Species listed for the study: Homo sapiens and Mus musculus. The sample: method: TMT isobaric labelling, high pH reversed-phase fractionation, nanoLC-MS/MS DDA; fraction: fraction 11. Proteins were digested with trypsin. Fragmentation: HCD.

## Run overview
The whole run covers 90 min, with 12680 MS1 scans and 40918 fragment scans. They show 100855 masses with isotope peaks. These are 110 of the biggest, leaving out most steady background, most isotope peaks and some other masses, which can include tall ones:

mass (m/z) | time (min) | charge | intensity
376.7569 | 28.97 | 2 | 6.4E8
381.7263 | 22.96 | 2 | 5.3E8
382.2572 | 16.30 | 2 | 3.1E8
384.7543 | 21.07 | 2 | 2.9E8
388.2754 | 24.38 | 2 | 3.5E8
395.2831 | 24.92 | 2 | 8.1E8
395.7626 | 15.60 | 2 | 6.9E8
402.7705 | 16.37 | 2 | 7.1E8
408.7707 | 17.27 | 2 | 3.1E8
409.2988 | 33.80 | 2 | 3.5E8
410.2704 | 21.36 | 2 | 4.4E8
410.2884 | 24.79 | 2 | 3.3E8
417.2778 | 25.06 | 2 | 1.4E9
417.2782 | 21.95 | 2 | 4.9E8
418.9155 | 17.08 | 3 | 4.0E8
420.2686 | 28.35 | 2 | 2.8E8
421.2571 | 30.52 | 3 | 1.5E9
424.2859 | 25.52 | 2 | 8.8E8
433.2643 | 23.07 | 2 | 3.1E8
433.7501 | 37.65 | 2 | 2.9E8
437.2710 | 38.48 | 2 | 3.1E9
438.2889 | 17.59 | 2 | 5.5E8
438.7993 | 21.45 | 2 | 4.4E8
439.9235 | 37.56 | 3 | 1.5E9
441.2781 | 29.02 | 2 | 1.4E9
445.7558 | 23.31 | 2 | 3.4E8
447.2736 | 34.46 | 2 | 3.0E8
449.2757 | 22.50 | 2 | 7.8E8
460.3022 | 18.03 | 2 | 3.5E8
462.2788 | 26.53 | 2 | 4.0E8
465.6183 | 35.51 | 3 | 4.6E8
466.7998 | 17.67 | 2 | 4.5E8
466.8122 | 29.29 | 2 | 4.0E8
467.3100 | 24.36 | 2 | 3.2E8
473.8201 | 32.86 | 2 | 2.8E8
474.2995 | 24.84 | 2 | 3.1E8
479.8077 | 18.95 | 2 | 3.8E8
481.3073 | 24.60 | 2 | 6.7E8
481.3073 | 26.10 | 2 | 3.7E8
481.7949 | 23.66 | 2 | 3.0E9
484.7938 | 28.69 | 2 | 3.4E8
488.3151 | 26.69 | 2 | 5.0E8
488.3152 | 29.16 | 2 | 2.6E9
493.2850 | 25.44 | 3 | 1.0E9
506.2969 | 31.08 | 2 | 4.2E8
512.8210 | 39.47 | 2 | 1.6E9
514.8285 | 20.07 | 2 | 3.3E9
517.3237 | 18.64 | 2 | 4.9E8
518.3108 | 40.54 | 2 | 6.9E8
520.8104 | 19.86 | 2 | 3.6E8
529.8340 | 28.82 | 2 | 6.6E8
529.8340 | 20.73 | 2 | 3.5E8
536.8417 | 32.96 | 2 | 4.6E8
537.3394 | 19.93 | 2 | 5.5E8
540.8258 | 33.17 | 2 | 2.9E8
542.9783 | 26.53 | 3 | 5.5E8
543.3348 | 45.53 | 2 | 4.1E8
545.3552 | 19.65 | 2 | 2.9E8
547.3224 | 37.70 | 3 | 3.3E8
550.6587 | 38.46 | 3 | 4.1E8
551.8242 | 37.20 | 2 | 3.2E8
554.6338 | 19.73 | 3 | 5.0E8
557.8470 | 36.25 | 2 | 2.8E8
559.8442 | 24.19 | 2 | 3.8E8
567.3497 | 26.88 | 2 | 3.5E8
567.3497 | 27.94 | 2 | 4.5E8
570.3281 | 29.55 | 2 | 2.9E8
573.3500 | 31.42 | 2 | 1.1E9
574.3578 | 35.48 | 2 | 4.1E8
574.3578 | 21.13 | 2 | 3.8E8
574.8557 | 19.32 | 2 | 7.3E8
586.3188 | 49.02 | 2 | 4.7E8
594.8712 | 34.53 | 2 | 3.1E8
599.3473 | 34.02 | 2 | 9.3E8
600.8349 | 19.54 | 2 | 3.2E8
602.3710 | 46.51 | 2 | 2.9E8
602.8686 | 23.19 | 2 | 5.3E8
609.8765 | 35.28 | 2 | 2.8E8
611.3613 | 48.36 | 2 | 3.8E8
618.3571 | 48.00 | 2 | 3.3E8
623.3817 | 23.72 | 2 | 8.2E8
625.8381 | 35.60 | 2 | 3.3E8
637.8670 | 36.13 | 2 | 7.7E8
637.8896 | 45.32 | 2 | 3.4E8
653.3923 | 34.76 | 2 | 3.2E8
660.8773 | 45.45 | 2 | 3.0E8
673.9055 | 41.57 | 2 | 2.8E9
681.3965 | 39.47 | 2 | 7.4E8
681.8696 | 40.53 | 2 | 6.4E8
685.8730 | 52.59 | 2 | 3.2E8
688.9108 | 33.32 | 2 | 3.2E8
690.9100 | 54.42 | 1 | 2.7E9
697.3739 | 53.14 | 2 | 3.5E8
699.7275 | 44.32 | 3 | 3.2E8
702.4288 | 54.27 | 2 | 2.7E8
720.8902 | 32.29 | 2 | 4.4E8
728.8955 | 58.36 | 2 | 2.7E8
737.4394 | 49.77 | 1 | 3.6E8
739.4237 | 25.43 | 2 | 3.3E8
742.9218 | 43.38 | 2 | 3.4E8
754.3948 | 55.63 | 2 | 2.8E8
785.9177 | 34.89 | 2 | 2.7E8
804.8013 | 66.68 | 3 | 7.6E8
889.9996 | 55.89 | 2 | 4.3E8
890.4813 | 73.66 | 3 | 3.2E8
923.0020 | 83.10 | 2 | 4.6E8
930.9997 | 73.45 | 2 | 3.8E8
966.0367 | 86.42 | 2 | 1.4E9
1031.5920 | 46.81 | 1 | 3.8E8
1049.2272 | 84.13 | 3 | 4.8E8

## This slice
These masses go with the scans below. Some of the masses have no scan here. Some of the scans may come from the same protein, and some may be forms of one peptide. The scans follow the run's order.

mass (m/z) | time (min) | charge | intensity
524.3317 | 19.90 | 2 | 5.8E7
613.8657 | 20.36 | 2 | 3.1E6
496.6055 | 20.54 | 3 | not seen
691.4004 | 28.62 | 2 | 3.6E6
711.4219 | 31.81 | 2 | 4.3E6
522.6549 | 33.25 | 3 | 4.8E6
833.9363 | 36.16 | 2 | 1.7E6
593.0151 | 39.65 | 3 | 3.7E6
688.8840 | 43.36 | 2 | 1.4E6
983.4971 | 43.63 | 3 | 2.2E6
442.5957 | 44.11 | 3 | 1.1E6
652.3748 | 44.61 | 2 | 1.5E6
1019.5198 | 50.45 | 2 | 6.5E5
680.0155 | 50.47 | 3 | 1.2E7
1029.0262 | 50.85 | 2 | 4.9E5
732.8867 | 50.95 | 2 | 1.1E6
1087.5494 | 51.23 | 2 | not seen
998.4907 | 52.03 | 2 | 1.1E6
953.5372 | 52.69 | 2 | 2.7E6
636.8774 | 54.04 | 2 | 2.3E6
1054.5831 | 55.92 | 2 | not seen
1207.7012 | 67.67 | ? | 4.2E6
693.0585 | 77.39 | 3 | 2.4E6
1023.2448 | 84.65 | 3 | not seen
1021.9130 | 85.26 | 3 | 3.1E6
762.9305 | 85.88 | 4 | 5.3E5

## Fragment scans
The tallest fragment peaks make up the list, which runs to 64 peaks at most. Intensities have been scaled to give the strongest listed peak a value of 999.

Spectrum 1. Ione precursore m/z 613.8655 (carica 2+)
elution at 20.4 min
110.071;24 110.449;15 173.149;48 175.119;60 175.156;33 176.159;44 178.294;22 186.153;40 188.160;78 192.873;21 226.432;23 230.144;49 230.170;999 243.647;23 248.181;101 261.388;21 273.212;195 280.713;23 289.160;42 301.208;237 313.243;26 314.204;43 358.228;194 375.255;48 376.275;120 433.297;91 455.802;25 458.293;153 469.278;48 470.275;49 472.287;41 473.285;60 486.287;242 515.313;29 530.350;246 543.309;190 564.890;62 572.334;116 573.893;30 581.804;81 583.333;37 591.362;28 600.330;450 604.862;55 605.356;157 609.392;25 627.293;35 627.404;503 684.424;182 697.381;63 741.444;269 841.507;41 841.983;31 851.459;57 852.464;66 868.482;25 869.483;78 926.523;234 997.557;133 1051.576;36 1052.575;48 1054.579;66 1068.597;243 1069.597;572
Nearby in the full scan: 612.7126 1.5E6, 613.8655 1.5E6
First choice: (tmt)-AGQGGPPGK(tmt)
Match probability: 0.99
Explained peaks: 230.170 -> whole tag, 273.212 -> a1, 301.208 -> b1, 314.204 -> y4++, 358.228 -> b2, 376.275 -> y1, 433.297 -> y2, 458.293 -> a3, 486.287 -> b3, 515.313 -> a4, 530.350 -> y3, 543.309 -> b4, 572.334 -> a5, 600.330 -> b5, 604.862 -> precursor-H2O++, 605.356 -> precursor-NH3++, 609.392 -> y4-H2O, 627.404 -> y4, 684.424 -> y5, 697.381 -> b6, 741.444 -> y6, 851.459 -> b8, 926.523 -> y8

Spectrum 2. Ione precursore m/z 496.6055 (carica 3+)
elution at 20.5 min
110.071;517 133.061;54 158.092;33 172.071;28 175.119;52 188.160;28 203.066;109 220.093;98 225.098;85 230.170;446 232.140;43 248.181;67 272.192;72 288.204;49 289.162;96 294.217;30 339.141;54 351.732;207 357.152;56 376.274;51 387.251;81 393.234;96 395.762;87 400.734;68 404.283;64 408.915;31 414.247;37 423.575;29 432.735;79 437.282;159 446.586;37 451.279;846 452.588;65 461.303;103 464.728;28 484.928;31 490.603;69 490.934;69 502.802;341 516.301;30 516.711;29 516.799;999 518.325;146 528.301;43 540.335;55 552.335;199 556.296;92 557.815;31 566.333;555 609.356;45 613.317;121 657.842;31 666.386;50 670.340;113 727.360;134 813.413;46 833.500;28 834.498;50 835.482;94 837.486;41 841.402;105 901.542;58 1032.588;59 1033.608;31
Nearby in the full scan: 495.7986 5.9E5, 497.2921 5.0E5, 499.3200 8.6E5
First choice: (tmt)-K(tmt)DAQMVHSN
Match probability: 0.99
Explained peaks: 110.071 -> Imm-H, 133.061 -> y1, 203.066 -> y2-NH3, 220.093 -> y2, 225.098 -> internal HS, 230.170 -> whole tag, 294.217 -> b1++, 339.141 -> y3-H2O, 351.732 -> b2++, 357.152 -> y3, 387.251 -> b3++, 451.279 -> b4++, 490.603 -> precursor-H2O+++, 490.934 -> precursor-NH3+++, 516.799 -> b5++, 557.815 -> b6-NH3++, 566.333 -> b6++, 1032.588 -> b5

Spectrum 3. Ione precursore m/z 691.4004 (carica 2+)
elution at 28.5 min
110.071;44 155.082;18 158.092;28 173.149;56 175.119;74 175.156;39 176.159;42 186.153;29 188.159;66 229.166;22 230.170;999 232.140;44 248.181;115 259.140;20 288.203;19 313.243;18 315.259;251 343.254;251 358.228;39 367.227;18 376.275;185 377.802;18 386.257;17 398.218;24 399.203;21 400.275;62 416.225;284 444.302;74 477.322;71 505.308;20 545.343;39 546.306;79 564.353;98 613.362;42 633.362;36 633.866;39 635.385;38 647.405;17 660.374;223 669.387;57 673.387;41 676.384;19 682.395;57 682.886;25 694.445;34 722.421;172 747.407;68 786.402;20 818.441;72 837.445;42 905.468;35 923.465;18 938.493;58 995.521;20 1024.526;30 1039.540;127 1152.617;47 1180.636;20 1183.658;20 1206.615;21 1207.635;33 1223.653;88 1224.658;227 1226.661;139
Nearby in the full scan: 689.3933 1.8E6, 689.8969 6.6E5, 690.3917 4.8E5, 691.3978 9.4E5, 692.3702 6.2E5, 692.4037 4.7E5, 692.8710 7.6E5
First choice: (tmt)-ITTDSASTK(tmt)
Match probability: 0.99
Explained peaks: 230.170 -> whole tag, 315.259 -> a1, 343.254 -> b1, 376.275 -> y1, 444.302 -> b2, 477.322 -> y2, 545.343 -> b3, 564.353 -> y3, 635.385 -> y4, 660.374 -> b4, 682.395 -> precursor-H2O++, 682.886 -> precursor-NH3++, 722.421 -> y5, 747.407 -> b5, 818.441 -> b6, 837.445 -> y6, 905.468 -> b7, 938.493 -> y7, 1039.540 -> y8

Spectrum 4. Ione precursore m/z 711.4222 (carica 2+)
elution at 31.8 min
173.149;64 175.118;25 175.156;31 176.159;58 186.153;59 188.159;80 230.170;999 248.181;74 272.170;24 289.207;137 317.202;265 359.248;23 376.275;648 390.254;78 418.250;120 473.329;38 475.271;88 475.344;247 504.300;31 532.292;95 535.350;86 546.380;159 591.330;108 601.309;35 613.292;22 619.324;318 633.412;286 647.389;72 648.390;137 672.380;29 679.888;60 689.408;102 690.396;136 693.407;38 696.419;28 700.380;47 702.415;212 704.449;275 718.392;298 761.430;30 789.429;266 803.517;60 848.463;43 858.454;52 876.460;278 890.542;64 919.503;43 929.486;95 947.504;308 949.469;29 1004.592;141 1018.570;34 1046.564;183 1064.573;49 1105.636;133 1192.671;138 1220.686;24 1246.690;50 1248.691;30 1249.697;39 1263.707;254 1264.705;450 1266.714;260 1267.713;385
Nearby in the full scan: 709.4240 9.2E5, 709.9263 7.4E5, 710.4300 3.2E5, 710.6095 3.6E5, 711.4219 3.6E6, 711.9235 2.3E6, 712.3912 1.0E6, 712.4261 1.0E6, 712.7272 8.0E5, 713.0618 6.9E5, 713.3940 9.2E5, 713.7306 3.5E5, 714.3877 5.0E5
First choice: (tmt)-STGGSVASAVK(tmt)
Match probability: 0.99
Explained peaks: 230.170 -> whole tag, 289.207 -> a1, 317.202 -> b1, 359.248 -> y1-NH3, 376.275 -> y1, 390.254 -> a2, 418.250 -> b2, 475.271 -> b3, 475.344 -> y2, 504.300 -> a4, 532.292 -> b4, 546.380 -> y3, 591.330 -> a5, 601.309 -> b5-H2O, 619.324 -> b5, 633.412 -> y4, 690.396 -> a6, 700.380 -> b6-H2O, 702.415 -> precursor-H2O++, 704.449 -> y5, 718.392 -> b6, 761.430 -> a7, 789.429 -> b7, 803.517 -> y6, 848.463 -> a8, 858.454 -> b8-H2O, 876.460 -> b8, 890.542 -> y7, 919.503 -> a9, 929.486 -> b9-H2O, 947.504 -> b9, 1004.592 -> y9, 1018.570 -> a10, 1046.564 -> b10, 1105.636 -> y10

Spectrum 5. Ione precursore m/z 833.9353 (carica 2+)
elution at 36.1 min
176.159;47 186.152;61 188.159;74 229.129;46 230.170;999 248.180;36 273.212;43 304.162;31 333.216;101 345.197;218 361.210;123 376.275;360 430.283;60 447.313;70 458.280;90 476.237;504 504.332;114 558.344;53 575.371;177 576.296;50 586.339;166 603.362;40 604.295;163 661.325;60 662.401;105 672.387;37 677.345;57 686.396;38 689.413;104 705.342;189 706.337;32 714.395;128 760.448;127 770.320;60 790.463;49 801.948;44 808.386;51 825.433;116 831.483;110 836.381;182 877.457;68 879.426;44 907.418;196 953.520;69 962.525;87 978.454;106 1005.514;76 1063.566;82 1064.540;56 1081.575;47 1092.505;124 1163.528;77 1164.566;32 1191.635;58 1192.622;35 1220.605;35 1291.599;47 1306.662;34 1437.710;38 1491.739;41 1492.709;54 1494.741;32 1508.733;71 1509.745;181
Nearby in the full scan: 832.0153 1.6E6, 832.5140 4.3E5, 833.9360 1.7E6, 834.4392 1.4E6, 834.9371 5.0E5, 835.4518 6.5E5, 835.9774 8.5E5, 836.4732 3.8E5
First choice: (tmt)-MDQTMAANAQK(tmt)
Match probability: 0.99
Explained peaks: 230.170 -> whole tag, 333.216 -> a1, 361.210 -> b1, 376.275 -> y1, 476.237 -> b2, 504.332 -> y2, 558.344 -> y3-NH3, 575.371 -> y3, 576.296 -> a3, 604.295 -> b3, 672.387 -> y4-NH3, 677.345 -> a4, 689.413 -> y4, 705.342 -> b4, 760.448 -> y5, 808.386 -> a5, 831.483 -> y6, 836.381 -> b5, 879.426 -> a6, 907.418 -> b6, 962.525 -> y7, 978.454 -> b7, 1063.566 -> y8, 1092.505 -> b8, 1163.528 -> b9, 1191.635 -> y9, 1291.599 -> b10, 1306.662 -> y10

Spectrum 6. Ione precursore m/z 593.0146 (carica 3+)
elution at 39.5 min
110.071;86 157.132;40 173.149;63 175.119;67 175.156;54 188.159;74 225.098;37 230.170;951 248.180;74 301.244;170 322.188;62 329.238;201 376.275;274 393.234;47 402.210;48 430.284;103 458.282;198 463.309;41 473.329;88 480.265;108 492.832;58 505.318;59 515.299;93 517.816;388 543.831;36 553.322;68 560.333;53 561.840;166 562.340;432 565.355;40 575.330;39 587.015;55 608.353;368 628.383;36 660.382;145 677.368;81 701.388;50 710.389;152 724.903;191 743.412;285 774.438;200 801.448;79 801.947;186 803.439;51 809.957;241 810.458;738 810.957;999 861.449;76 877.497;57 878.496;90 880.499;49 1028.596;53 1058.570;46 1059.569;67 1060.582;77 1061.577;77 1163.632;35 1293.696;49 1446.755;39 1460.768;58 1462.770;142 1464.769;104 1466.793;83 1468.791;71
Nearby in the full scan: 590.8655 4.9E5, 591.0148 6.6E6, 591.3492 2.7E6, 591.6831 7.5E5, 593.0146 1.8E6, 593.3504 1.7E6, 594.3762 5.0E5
First choice: (tmt)-VEGLDK(tmt)DGEK(tmt)
Match probability: 0.99
Explained peaks: 230.170 -> whole tag, 301.244 -> a1, 329.238 -> b1, 376.275 -> y1, 430.284 -> a2, 458.282 -> b2, 505.318 -> y2, 515.299 -> b3, 517.816 -> y5++, 562.340 -> y3, 575.330 -> y6++, 587.015 -> precursor-H2O+++, 608.353 -> b7++, 628.383 -> b4, 660.382 -> y8++, 677.368 -> y4, 701.388 -> b9++, 724.903 -> y9++, 743.412 -> b5

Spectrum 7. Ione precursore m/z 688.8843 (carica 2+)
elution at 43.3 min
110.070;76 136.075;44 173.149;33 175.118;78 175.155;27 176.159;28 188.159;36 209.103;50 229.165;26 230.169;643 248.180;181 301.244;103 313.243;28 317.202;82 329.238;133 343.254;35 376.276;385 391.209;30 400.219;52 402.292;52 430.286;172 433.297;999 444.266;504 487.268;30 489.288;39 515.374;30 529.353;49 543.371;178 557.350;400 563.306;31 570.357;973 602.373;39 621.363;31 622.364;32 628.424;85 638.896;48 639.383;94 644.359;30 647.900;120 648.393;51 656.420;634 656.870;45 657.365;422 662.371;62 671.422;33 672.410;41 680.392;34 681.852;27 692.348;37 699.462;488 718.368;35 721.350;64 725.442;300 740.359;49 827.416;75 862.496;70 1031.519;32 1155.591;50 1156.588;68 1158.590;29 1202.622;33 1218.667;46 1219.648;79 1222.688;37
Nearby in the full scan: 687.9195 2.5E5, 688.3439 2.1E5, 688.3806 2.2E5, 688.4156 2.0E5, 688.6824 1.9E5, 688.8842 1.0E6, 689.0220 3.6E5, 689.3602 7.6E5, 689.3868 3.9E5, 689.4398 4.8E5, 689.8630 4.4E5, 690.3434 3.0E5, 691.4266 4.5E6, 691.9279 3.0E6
First choice: (tmt)-VDLVC(triox)HGK(tmt)
Match probability: 0.90
Explained peaks: 110.070 -> Imm-H, 230.169 -> whole tag, 301.244 -> a1, 329.238 -> b1, 376.276 -> y1, 433.297 -> y2, 444.266 -> b2, 529.353 -> a3, 557.350 -> b3, 570.357 -> y3, 628.424 -> a4, 656.420 -> b4, 721.350 -> y4

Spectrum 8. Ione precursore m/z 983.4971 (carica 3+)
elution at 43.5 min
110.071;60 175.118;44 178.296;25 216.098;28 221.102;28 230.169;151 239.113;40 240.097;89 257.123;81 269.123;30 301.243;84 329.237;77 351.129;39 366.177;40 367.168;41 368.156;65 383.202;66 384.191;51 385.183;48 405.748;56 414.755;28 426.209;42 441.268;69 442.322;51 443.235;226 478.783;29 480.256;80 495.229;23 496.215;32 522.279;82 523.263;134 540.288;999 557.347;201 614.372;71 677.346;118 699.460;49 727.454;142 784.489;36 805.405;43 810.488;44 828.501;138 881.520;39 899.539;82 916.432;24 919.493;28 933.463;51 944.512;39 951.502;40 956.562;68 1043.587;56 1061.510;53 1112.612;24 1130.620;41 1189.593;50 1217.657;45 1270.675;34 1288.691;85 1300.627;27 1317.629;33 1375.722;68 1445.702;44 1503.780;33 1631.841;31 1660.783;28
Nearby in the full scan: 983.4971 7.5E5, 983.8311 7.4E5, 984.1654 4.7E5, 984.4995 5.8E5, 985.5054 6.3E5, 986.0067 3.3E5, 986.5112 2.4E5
First choice: (tmt)-VLDGLTAGSSSASQQQQQQQHPPGNR
Match probability: 0.99
Explained peaks: 110.071 -> Imm-H, 175.118 -> y1, 216.098 -> internal SQ, 230.169 -> whole tag, 257.123 -> internal QQ, 269.123 -> internal PGN, 301.243 -> a1, 329.237 -> b1, 366.177 -> internal PPGN, 385.183 -> internal QQQ, 426.209 -> y4-NH3, 442.322 -> b2, 443.235 -> y4, 523.263 -> y5-NH3, 540.288 -> y5, 557.347 -> b3, 614.372 -> b4, 677.346 -> y6, 699.460 -> a5, 727.454 -> b5, 805.405 -> y7, 810.488 -> b6-H2O, 828.501 -> b6, 881.520 -> b7-H2O, 899.539 -> b7, 916.432 -> y8-NH3, 933.463 -> y8, 956.562 -> b8, 1043.587 -> b9, 1112.612 -> b10-H2O, 1130.620 -> b10, 1217.657 -> b11, 1270.675 -> b12-H2O, 1288.691 -> b12, 1317.629 -> y11, 1375.722 -> b13, 1445.702 -> y12, 1503.780 -> b14, 1631.841 -> b15, 1660.783 -> y14

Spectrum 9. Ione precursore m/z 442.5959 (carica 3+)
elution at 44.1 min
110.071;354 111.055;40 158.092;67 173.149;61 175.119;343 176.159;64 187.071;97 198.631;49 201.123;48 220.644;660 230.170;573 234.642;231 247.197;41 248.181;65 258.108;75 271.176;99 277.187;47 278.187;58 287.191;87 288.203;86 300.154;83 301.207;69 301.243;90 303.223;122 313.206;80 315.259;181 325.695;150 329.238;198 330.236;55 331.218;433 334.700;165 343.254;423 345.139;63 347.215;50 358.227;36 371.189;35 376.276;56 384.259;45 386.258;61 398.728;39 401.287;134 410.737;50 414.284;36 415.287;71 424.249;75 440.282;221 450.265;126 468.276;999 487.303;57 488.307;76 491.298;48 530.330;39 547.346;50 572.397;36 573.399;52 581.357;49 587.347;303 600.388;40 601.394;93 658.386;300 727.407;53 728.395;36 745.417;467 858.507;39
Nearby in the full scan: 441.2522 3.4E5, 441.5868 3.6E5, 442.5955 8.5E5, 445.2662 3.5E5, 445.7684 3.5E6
First choice: (tmt)-THLSAGELLR
Match probability: 0.99
Explained peaks: 110.071 -> Imm-H, 158.092 -> y1-NH3, 175.119 -> y1, 187.071 -> internal GE, 201.123 -> internal LS, 230.170 -> whole tag, 234.642 -> b2++, 258.108 -> internal AGE, 271.176 -> y2-NH3, 288.203 -> y2, 300.154 -> internal GEL, 303.223 -> a1, 325.695 -> b4-H2O++, 331.218 -> b1, 334.700 -> b4++, 345.139 -> internal SAGE, 371.189 -> internal AGEL, 384.259 -> y3-NH3, 398.728 -> b6++, 401.287 -> y3, 440.282 -> a2, 450.265 -> b2-H2O, 468.276 -> b2, 530.330 -> y4, 581.357 -> b3, 587.347 -> y5, 658.386 -> y6, 727.407 -> y7-H2O, 728.395 -> y7-NH3, 745.417 -> y7, 858.507 -> y8

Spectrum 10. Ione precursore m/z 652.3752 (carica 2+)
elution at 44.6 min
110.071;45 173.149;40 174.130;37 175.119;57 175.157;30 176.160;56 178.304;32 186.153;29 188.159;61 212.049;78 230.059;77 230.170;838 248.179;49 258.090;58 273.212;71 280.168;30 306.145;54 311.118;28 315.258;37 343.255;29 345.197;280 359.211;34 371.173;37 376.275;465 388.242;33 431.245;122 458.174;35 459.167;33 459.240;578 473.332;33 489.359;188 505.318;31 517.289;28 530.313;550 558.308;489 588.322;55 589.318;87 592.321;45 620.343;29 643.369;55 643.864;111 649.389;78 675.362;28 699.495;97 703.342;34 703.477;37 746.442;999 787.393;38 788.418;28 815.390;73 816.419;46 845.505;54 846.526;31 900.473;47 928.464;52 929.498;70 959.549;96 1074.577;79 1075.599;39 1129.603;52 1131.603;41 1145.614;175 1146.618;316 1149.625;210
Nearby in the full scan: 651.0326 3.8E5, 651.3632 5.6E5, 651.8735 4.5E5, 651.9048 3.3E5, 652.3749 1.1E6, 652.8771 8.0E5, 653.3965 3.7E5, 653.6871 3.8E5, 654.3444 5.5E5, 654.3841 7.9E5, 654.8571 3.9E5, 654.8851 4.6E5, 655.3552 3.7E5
First choice: (tmt)-DNVPC(cam)LK(tmt)
Match probability: 0.99
Explained peaks: 230.170 -> whole tag, 258.090 -> internal PC(cam), 345.197 -> b1, 371.173 -> internal PC(cam)L, 376.275 -> y1, 431.245 -> a2, 459.240 -> b2, 489.359 -> y2, 530.313 -> a3, 558.308 -> b3, 643.369 -> precursor-H2O++, 643.864 -> precursor-NH3++, 649.389 -> y3, 746.442 -> y4, 787.393 -> a5, 815.390 -> b5, 845.505 -> y5, 959.549 -> y6

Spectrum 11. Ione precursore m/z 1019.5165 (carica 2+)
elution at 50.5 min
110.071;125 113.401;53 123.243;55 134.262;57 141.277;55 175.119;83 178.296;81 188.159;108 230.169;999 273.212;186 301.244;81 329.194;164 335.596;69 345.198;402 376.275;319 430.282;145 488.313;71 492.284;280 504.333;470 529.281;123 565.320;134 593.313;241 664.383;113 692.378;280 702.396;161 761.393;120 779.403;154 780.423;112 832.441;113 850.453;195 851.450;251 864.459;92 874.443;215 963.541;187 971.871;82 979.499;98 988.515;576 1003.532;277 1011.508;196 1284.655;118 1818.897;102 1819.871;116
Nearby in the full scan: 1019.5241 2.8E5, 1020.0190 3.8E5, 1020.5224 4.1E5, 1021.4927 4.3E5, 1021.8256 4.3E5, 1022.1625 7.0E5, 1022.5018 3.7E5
First choice: (tmt)-DFTVSALHGDM(ox)DQK(tmt)
Match probability: 0.99
Explained peaks: 110.071 -> Imm-H, 230.169 -> whole tag, 345.198 -> b1, 376.275 -> y1, 504.333 -> y2, 565.320 -> a3, 593.313 -> b3, 664.383 -> a4, 692.378 -> b4, 702.396 -> y4-CH4SO, 761.393 -> b5-H2O, 779.403 -> b5, 832.441 -> b6-H2O, 850.453 -> b6, 874.443 -> y6-CH4SO, 963.541 -> b7, 1011.508 -> y7-CH4SO

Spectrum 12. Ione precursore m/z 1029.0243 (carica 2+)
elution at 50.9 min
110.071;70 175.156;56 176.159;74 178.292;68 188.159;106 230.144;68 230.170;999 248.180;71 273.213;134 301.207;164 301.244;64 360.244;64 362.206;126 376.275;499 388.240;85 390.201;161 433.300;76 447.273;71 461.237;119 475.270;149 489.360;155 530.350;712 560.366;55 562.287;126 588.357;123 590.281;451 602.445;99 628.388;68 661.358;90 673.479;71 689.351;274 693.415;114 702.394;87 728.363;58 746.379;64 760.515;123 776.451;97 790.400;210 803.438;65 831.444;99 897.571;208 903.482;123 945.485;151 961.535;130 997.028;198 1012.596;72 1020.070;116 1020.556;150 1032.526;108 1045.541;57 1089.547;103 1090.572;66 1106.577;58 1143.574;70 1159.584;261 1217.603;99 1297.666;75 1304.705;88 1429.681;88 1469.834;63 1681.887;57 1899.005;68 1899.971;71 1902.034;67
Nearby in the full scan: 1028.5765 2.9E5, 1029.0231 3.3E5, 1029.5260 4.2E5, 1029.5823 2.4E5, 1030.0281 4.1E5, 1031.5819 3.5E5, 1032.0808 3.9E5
First choice: (tmt)-C(cam)AEVTLEGQM(ox)YPGK(tmt)
Match probability: 0.99
Explained peaks: 230.170 -> whole tag, 362.206 -> a1, 376.275 -> y1, 390.201 -> b1, 433.300 -> y2, 461.237 -> b2, 530.350 -> y3, 562.287 -> a3, 590.281 -> b3, 661.358 -> a4, 689.351 -> b4, 693.415 -> y4, 776.451 -> y5-CH4SO, 790.400 -> b5, 903.482 -> b6, 961.535 -> y7-CH4SO, 997.028 -> precursor-CH4SO++, 1032.526 -> b7, 1089.547 -> b8, 1090.572 -> y8-CH4SO, 1217.603 -> b9, 1304.705 -> y10-CH4SO

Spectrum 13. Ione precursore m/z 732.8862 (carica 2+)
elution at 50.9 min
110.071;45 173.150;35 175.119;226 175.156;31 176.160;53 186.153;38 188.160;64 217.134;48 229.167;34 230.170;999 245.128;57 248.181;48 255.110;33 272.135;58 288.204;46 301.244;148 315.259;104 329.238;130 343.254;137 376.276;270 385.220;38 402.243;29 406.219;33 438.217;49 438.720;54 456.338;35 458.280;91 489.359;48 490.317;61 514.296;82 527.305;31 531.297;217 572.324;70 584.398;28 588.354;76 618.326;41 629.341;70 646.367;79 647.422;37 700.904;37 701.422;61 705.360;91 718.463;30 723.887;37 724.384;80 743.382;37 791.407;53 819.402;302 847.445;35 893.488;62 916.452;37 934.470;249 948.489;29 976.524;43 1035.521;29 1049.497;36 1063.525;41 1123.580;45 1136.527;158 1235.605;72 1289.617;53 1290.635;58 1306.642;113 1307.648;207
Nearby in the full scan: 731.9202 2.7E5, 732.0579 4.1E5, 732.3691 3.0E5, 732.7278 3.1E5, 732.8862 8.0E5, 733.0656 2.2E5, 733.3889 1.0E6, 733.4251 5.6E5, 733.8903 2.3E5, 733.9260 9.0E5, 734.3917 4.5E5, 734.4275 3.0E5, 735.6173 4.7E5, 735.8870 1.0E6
First choice: (tmt)-VSDSSNPFLNR
Match probability: 0.99
Explained peaks: 175.119 -> y1, 230.170 -> whole tag, 272.135 -> y2-NH3, 301.244 -> a1, 329.238 -> b1, 385.220 -> y3-NH3, 402.243 -> y3, 531.297 -> b3, 618.326 -> b4, 629.341 -> y5-NH3, 646.367 -> y5, 705.360 -> b5, 723.887 -> precursor-H2O++, 743.382 -> y6-NH3, 791.407 -> a6, 819.402 -> b6, 847.445 -> y7, 916.452 -> b7, 934.470 -> y8, 1035.521 -> a8, 1049.497 -> y9, 1063.525 -> b8, 1136.527 -> y10, 1290.635 -> b10

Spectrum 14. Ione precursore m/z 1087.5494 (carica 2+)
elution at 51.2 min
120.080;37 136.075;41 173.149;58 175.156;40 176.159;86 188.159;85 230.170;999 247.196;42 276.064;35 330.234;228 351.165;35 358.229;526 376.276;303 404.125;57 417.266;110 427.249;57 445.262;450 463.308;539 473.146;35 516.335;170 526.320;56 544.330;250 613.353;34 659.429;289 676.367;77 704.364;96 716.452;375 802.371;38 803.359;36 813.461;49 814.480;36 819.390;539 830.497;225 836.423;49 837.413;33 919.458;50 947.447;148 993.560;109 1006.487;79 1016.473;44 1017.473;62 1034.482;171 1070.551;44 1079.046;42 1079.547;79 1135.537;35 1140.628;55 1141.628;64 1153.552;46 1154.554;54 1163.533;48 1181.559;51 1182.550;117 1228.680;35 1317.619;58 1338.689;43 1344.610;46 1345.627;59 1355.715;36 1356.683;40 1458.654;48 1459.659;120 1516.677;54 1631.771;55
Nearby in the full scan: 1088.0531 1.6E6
First choice: (tmt)-QSVC(cam)DQSFYNGPVSK(tmt)
Match probability: 0.99
Explained peaks: 120.080 -> Imm-F, 136.075 -> Imm-Y, 230.170 -> whole tag, 276.064 -> internal C(cam)D, 330.234 -> a1, 358.229 -> b1, 376.276 -> y1, 404.125 -> internal C(cam)DQ, 417.266 -> a2, 427.249 -> b2-H2O, 445.262 -> b2, 463.308 -> y2, 516.335 -> a3, 526.320 -> b3-H2O, 544.330 -> b3, 659.429 -> y4, 676.367 -> a4, 704.364 -> b4, 716.452 -> y5, 813.461 -> y6-NH3, 819.390 -> b5, 830.497 -> y6, 919.458 -> a6, 947.447 -> b6, 993.560 -> y7, 1006.487 -> a7, 1016.473 -> b7-H2O, 1034.482 -> b7, 1079.046 -> precursor-NH3++, 1079.547 -> precursor-NH3++ 13C, 1140.628 -> y8, 1141.628 -> y8 13C, 1153.552 -> a8, 1154.554 -> a8 13C, 1163.533 -> b8-H2O, 1181.559 -> b8, 1338.689 -> y10-NH3, 1344.610 -> b9, 1355.715 -> y10, 1458.654 -> b10

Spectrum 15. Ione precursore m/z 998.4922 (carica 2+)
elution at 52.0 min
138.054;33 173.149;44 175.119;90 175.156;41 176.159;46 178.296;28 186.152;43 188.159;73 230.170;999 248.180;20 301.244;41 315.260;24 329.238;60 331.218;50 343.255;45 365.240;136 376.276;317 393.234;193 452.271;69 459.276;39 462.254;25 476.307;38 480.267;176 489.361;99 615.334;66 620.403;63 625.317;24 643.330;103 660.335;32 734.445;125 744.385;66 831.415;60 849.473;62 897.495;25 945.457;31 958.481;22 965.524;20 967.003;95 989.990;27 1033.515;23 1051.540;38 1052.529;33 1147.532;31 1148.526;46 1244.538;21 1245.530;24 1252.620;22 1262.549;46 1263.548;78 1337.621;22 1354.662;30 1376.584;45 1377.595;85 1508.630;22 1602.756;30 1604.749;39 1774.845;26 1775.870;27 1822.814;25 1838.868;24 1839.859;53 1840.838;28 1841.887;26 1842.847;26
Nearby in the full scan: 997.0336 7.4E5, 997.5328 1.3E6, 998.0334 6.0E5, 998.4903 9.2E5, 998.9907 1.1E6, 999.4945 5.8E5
First choice: (tmt)-YSYTSNSDDNMLK(tmt)
Match probability: 0.99
Explained peaks: 230.170 -> whole tag, 365.240 -> a1, 376.276 -> y1, 393.234 -> b1, 452.271 -> a2, 462.254 -> b2-H2O, 480.267 -> b2, 489.361 -> y2, 615.334 -> a3, 620.403 -> y3, 625.317 -> b3-H2O, 643.330 -> b3, 734.445 -> y4, 744.385 -> b4, 831.415 -> b5, 849.473 -> y5, 945.457 -> b6, 989.990 -> precursor-NH3++, 1033.515 -> y7-H2O, 1051.540 -> y7, 1244.538 -> b9-H2O, 1245.530 -> b9-NH3, 1252.620 -> y9, 1262.549 -> b9, 1376.584 -> b10

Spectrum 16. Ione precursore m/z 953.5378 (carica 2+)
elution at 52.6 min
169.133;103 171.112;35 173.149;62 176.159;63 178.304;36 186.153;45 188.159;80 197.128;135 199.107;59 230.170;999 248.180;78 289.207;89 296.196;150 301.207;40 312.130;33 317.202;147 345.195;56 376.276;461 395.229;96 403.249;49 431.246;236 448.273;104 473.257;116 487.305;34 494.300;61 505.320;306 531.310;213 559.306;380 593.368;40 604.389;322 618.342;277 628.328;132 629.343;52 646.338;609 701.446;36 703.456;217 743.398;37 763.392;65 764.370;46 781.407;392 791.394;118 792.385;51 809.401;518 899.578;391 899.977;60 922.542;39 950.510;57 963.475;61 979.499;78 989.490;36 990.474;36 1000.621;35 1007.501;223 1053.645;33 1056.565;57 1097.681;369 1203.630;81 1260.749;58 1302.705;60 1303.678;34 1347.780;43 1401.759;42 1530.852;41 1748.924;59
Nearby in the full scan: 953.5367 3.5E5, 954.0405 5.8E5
First choice: (tmt)-SNQSYPTPVVVEK(tmt)
Match probability: 0.99
Explained peaks: 169.133 -> internal PV-CO, 171.112 -> internal PT-CO, 197.128 -> internal PV, 199.107 -> internal PT, 230.170 -> whole tag, 289.207 -> a1, 296.196 -> internal PVV, 317.202 -> b1, 376.276 -> y1, 395.229 -> internal PTPV, 403.249 -> a2, 431.246 -> b2, 487.305 -> y2-H2O, 494.300 -> internal PTPVV, 505.320 -> y2, 531.310 -> a3, 559.306 -> b3, 593.368 -> internal PTPVVV, 604.389 -> y3, 618.342 -> a4, 628.328 -> b4-H2O, 646.338 -> b4, 703.456 -> y4, 781.407 -> a5, 791.394 -> b5-H2O, 809.401 -> b5, 899.578 -> y6, 989.490 -> b7-H2O, 990.474 -> b7-NH3, 1000.621 -> y7, 1007.501 -> b7, 1097.681 -> y8, 1203.630 -> b9, 1260.749 -> y9, 1347.780 -> y10, 1401.759 -> b11

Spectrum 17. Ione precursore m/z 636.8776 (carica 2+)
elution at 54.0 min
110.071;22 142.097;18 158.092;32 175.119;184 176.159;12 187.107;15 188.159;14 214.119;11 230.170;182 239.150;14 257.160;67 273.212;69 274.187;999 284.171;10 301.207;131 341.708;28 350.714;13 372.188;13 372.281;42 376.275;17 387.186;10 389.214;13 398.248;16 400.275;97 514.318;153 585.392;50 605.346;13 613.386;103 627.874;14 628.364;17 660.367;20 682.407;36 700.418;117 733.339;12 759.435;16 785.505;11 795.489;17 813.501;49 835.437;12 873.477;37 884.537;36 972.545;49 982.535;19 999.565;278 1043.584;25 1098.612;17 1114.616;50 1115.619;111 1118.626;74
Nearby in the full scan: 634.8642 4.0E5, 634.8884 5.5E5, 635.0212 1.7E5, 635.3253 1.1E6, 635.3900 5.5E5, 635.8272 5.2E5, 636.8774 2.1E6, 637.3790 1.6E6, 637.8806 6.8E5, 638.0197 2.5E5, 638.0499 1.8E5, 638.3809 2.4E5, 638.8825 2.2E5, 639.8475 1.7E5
First choice: (tmt)-AVNVSLADVR
Match probability: 0.99
Explained peaks: 158.092 -> y1-NH3, 175.119 -> y1, 187.107 -> internal VS, 214.119 -> internal VN, 230.170 -> whole tag, 257.160 -> y2-NH3, 273.212 -> a1, 274.187 -> y2, 301.207 -> b1, 372.188 -> y3-NH3, 372.281 -> a2, 387.186 -> internal SLAD, 389.214 -> y3, 400.275 -> b2, 514.318 -> b3, 585.392 -> a4, 613.386 -> b4, 627.874 -> precursor-H2O++, 628.364 -> precursor-NH3++, 660.367 -> y6, 682.407 -> b5-H2O, 700.418 -> b5, 759.435 -> y7, 785.505 -> a6, 795.489 -> b6-H2O, 813.501 -> b6, 873.477 -> y8, 884.537 -> b7, 972.545 -> y9, 982.535 -> b8-NH3, 999.565 -> b8

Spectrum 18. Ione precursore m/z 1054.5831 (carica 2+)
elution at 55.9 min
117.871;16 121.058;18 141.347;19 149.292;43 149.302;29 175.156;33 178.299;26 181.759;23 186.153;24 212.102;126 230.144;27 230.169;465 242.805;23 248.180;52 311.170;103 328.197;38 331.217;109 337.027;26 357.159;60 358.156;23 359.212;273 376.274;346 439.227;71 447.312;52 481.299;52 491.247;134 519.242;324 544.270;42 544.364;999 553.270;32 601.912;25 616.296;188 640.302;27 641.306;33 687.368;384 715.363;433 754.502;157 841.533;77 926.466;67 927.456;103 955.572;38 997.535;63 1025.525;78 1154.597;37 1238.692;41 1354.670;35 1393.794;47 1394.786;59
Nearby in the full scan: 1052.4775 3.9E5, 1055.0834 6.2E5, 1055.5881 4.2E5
First choice: (tmt)-EC(cam)PVPNVQNSPIPAK(tmt)
Match probability: 0.99
Explained peaks: 212.102 -> internal PN, 230.169 -> whole tag, 311.170 -> internal VPN, 331.217 -> a1, 357.159 -> internal C(cam)PV, 359.212 -> b1, 376.274 -> y1, 439.227 -> internal PNVQ, 447.312 -> y2, 491.247 -> a2, 519.242 -> b2, 544.364 -> y3, 553.270 -> internal PNVQN, 616.296 -> b3, 640.302 -> internal PNVQNS, 687.368 -> a4, 715.363 -> b4, 754.502 -> y5, 841.533 -> y6, 926.466 -> b6, 955.572 -> y7, 997.535 -> a7, 1025.525 -> b7, 1354.670 -> b10, 1393.794 -> y11, 1394.786 -> y11 13C

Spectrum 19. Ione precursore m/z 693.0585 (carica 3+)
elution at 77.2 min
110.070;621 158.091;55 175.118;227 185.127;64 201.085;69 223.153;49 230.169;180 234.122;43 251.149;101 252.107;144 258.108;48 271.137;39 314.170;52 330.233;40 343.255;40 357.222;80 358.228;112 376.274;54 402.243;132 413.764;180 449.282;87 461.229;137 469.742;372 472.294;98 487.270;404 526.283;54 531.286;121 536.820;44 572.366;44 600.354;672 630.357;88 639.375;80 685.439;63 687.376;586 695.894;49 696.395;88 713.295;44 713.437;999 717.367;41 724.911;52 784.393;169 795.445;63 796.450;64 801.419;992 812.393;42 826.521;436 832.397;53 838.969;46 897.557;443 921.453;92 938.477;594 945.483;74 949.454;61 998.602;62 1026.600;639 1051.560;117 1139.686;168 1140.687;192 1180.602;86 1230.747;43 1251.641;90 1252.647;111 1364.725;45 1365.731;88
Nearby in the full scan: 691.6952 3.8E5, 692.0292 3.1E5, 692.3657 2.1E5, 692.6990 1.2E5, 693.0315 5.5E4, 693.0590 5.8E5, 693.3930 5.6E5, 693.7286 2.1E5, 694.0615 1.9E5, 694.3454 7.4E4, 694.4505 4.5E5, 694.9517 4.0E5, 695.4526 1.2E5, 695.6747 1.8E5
First choice: (tmt)-QELILAEIHNGVEQVR
Match probability: 0.99
Explained peaks: 110.070 -> Imm-H, 158.091 -> y1-NH3, 175.118 -> y1, 185.127 -> internal LA, 201.085 -> internal AE, 223.153 -> internal IH-CO, 230.169 -> whole tag, 251.149 -> internal IH, 252.107 -> internal HN, 258.108 -> internal EQ, 271.137 -> internal NGV, 314.170 -> internal LAE, 330.233 -> a1, 358.228 -> b1, 402.243 -> y3, 461.229 -> y8-NH3++, 469.742 -> y8++, 487.270 -> b2, 526.283 -> y9++, 531.286 -> y4, 600.354 -> b3, 630.357 -> y5, 685.439 -> a4, 687.376 -> y6, 695.894 -> b10++, 713.437 -> b4, 784.393 -> y7-NH3, 801.419 -> y7, 826.521 -> b5, 897.557 -> b6, 921.453 -> y8-NH3, 938.477 -> y8, 998.602 -> a7, 1026.600 -> b7, 1051.560 -> y9, 1139.686 -> b8, 1140.687 -> b8 13C, 1180.602 -> y10, 1251.641 -> y11, 1252.647 -> y11 13C, 1364.725 -> y12

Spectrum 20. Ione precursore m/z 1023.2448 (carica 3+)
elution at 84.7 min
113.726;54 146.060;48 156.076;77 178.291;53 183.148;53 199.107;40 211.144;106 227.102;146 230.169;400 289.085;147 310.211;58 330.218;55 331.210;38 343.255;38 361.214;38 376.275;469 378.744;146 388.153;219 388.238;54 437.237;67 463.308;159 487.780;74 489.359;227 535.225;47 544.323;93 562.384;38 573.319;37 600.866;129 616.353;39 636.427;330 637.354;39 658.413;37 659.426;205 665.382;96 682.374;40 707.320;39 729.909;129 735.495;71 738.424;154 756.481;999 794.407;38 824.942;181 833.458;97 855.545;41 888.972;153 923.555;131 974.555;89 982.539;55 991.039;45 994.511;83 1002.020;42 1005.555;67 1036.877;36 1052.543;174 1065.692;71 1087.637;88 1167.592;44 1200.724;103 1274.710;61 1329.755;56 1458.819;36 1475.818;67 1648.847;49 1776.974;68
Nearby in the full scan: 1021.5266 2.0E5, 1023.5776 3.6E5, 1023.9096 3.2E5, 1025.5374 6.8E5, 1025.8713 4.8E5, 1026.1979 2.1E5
First choice: (tmt)-EK(tmt)EELIEEW(kyn)QPEPLVPPVSK(tmt)
Match probability: 0.90
Explained peaks: 183.148 -> internal PL-CO, 199.107 -> internal PE-CO, 211.144 -> internal PL, 227.102 -> internal PE, 230.169 -> whole tag, 310.211 -> internal PLV, 330.218 -> y4++, 376.275 -> y1, 378.744 -> y5++, 437.237 -> internal PEPL, 463.308 -> y2, 487.780 -> b4++, 544.323 -> b5++, 562.384 -> y3, 600.866 -> b6++, 616.353 -> internal K(tmt)EE, 659.426 -> y4, 665.382 -> b7++, 729.909 -> b8++, 756.481 -> y5, 824.942 -> b9++, 855.545 -> y6, 888.972 -> b10++, 974.555 -> b4, 982.539 -> y15-NH3++, 991.039 -> y15++, 1002.020 -> b12++, 1065.692 -> y8, 1087.637 -> b5, 1200.724 -> b6, 1329.755 -> b7, 1458.819 -> b8

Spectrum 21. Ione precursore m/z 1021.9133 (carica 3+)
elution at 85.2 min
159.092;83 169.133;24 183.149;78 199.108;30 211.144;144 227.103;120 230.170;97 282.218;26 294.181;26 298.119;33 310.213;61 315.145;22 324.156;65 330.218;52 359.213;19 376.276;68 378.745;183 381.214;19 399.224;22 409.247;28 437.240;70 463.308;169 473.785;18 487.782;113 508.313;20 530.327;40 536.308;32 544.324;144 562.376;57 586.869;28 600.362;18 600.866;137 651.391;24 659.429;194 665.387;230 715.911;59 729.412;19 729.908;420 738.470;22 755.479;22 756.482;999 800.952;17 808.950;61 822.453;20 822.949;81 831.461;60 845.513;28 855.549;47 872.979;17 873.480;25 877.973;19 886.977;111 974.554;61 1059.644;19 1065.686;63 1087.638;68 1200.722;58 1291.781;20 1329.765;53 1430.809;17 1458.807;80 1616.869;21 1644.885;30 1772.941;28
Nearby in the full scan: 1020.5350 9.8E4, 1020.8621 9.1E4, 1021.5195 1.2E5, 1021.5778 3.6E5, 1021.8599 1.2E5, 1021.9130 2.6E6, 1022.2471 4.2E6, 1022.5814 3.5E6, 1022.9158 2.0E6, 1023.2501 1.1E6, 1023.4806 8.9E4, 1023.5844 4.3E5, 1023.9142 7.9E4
Compared with scan 20, the neutral mass is about 3.99 Da lighter. Recurring here: that scan's y2, y3, y4, y4++, y5, y5++, y6 and y8. Shifted by that mass, divided by the ion's charge: that scan's b9++ to 822.949, b10++ to 886.977.
First choice: (tmt)-EK(tmt)EELIEEWQPEPLVPPVSK(tmt)
Match probability: 0.99
Explained peaks: 159.092 -> Imm-W, 183.149 -> internal PL-CO, 199.108 -> internal PE-CO, 211.144 -> internal PL, 227.103 -> internal PE, 230.170 -> whole tag, 294.181 -> internal VPP, 310.213 -> internal PLV, 315.145 -> internal WQ, 324.156 -> internal PEP, 330.218 -> y4++, 359.213 -> b1, 376.276 -> y1, 378.745 -> y5++, 381.214 -> internal PPVS, 437.240 -> internal PEPL, 463.308 -> y2, 487.782 -> b4++, 536.308 -> internal PEPLV, 544.324 -> b5++, 562.376 -> y3, 600.866 -> b6++, 659.429 -> y4, 665.387 -> b7++, 729.908 -> b8++, 738.470 -> y5-H2O, 756.482 -> y5, 822.949 -> b9++, 845.513 -> b3, 855.549 -> y6, 877.973 -> b10-H2O++, 886.977 -> b10++, 974.554 -> b4, 1059.644 -> a5, 1065.686 -> y8, 1087.638 -> b5, 1200.722 -> b6, 1291.781 -> y10, 1329.765 -> b7, 1430.809 -> a8, 1458.807 -> b8, 1644.885 -> b9, 1772.941 -> b10

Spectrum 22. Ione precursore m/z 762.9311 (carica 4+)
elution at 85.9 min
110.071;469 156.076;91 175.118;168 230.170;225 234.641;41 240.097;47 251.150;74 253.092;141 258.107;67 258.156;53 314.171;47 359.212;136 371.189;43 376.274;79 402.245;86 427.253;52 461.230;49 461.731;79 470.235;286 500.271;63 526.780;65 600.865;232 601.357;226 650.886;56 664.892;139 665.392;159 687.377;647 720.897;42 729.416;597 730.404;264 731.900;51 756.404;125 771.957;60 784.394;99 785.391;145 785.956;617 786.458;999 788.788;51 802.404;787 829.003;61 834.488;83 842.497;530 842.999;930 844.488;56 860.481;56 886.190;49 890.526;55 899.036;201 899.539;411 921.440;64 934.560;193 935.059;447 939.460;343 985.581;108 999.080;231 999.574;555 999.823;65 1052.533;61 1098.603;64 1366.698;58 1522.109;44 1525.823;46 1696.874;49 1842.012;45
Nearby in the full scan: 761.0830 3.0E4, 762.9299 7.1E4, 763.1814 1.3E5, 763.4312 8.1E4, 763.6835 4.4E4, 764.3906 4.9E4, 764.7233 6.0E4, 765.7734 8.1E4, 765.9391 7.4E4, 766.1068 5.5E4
Relative to scan 19, this peptide measures about 971.54 Da heavier. The peaks in common include scan 19's y1, y3 and y6.
First choice: (tmt)-EIEELK(tmt)QELILAEIHN(deam)GVEQVR
Match probability: 0.99
Explained peaks: 110.071 -> Imm-H, 175.118 -> y1, 230.170 -> whole tag, 240.097 -> internal QE-H2O, 251.150 -> internal IH, 253.092 -> internal HN(deam), 258.107 -> internal QE, 314.171 -> internal LAE, 359.212 -> b1, 371.189 -> internal QEL, 402.245 -> y3, 427.253 -> internal ILAE, 461.230 -> y8-H2O++, 470.235 -> y8++, 526.780 -> y9++, 600.865 -> b6++, 664.892 -> b7++, 665.392 -> b7++ 13C, 687.377 -> y6, 720.897 -> b8-NH3++, 729.416 -> b8++, 784.394 -> y7-H2O, 785.956 -> b9++, 786.458 -> b9++ 13C, 802.404 -> y7, 842.497 -> b10++, 842.999 -> b10++ 13C, 890.526 -> b11-NH3++, 899.036 -> b11++, 899.539 -> b11++ 13C, 934.560 -> b12++, 939.460 -> y8, 999.080 -> b13++

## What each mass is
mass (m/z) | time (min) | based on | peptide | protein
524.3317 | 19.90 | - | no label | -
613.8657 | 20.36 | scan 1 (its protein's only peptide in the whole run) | (tmt)-AGQGGPPGK(tmt) | Rrp1 (rests on one peptide)
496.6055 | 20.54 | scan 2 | (tmt)-K(tmt)DAQMVHSN | Lrpap1
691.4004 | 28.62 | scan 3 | (tmt)-ITTDSASTK(tmt) | Plekha5
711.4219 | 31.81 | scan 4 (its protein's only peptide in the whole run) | (tmt)-STGGSVASAVK(tmt) | Hdac1 (rests on one peptide)
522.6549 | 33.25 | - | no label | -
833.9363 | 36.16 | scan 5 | (tmt)-MDQTMAANAQK(tmt) | Cmpk1
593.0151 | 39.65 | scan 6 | (tmt)-VEGLDK(tmt)DGEK(tmt) | Lrpap1
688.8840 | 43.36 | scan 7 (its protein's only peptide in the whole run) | (tmt)-VDLVC(triox)HGK(tmt) | Pcyt2 (rests on one peptide)
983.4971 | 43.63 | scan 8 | (tmt)-VLDGLTAGSSSASQQQQQQQHPPGNR | Stxbp5
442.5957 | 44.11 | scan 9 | (tmt)-THLSAGELLR | Cmpk1
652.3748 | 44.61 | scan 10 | (tmt)-DNVPC(cam)LK(tmt) | Stxbp5
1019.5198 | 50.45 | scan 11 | (tmt)-DFTVSALHGDM(ox)DQK(tmt) | Eif4a2
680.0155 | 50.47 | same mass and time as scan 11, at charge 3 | (tmt)-DFTVSALHGDM(ox)DQK(tmt) | Eif4a2
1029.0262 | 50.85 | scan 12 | (tmt)-C(cam)AEVTLEGQM(ox)YPGK(tmt) | Mesd
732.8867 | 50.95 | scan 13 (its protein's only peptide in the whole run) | (tmt)-VSDSSNPFLNR | Ca10 (rests on one peptide)
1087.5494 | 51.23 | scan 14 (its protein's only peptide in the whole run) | (tmt)-QSVC(cam)DQSFYNGPVSK(tmt) | Elovl6 (rests on one peptide)
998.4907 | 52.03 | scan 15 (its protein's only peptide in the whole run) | (tmt)-YSYTSNSDDNMLK(tmt) | Kctd10 (rests on one peptide)
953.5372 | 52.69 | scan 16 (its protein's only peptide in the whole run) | (tmt)-SNQSYPTPVVVEK(tmt) | Rcbtb2 (rests on one peptide)
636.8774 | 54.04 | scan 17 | (tmt)-AVNVSLADVR | Plekha5
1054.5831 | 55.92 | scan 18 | (tmt)-EC(cam)PVPNVQNSPIPAK(tmt) | Aak1
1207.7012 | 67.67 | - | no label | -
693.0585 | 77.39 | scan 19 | (tmt)-QELILAEIHNGVEQVR | Aimp1
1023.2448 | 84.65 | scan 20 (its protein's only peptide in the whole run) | (tmt)-EK(tmt)EELIEEW(kyn)QPEPLVPPVSK(tmt) | Sptlc1 (rests on one peptide)
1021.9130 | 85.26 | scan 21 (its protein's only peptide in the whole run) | (tmt)-EK(tmt)EELIEEWQPEPLVPPVSK(tmt) | Sptlc1 (rests on one peptide)
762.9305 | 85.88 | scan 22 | (tmt)-EIEELK(tmt)QELILAEIHN(deam)GVEQVR | Aimp1

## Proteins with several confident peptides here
- Scans 2 and 6: 2 peptides of Alpha-2-macroglobulin receptor-associated protein (Lrpap1, P55302). These scans cover residues 101-110 and 131-139 of its 360 residues.
- Scans 3 and 17: 2 peptides of Pleckstrin homology domain containing, family A member 5 (Plekha5, E9Q6H8). These scans cover residues 287-295 and 385-394 of its 1269 residues.
- Scans 5 and 9: 2 peptides of UMP-CMP kinase (Cmpk1, Q9DBP5). These scans cover residues 30-39 and 76-86 of its 196 residues.
- Scans 8 and 10: 2 peptides of Syntaxin-binding protein 5 (Stxbp5, Q8K400). These scans cover residues 9-34 and 596-602 of its 1152 residues.
- Scans 19 and 22: 2 peptides of Aminoacyl tRNA synthase complex-interacting multifunctional protein 1 (Aimp1, P31230). These scans cover residues 58-79 of its 310 residues.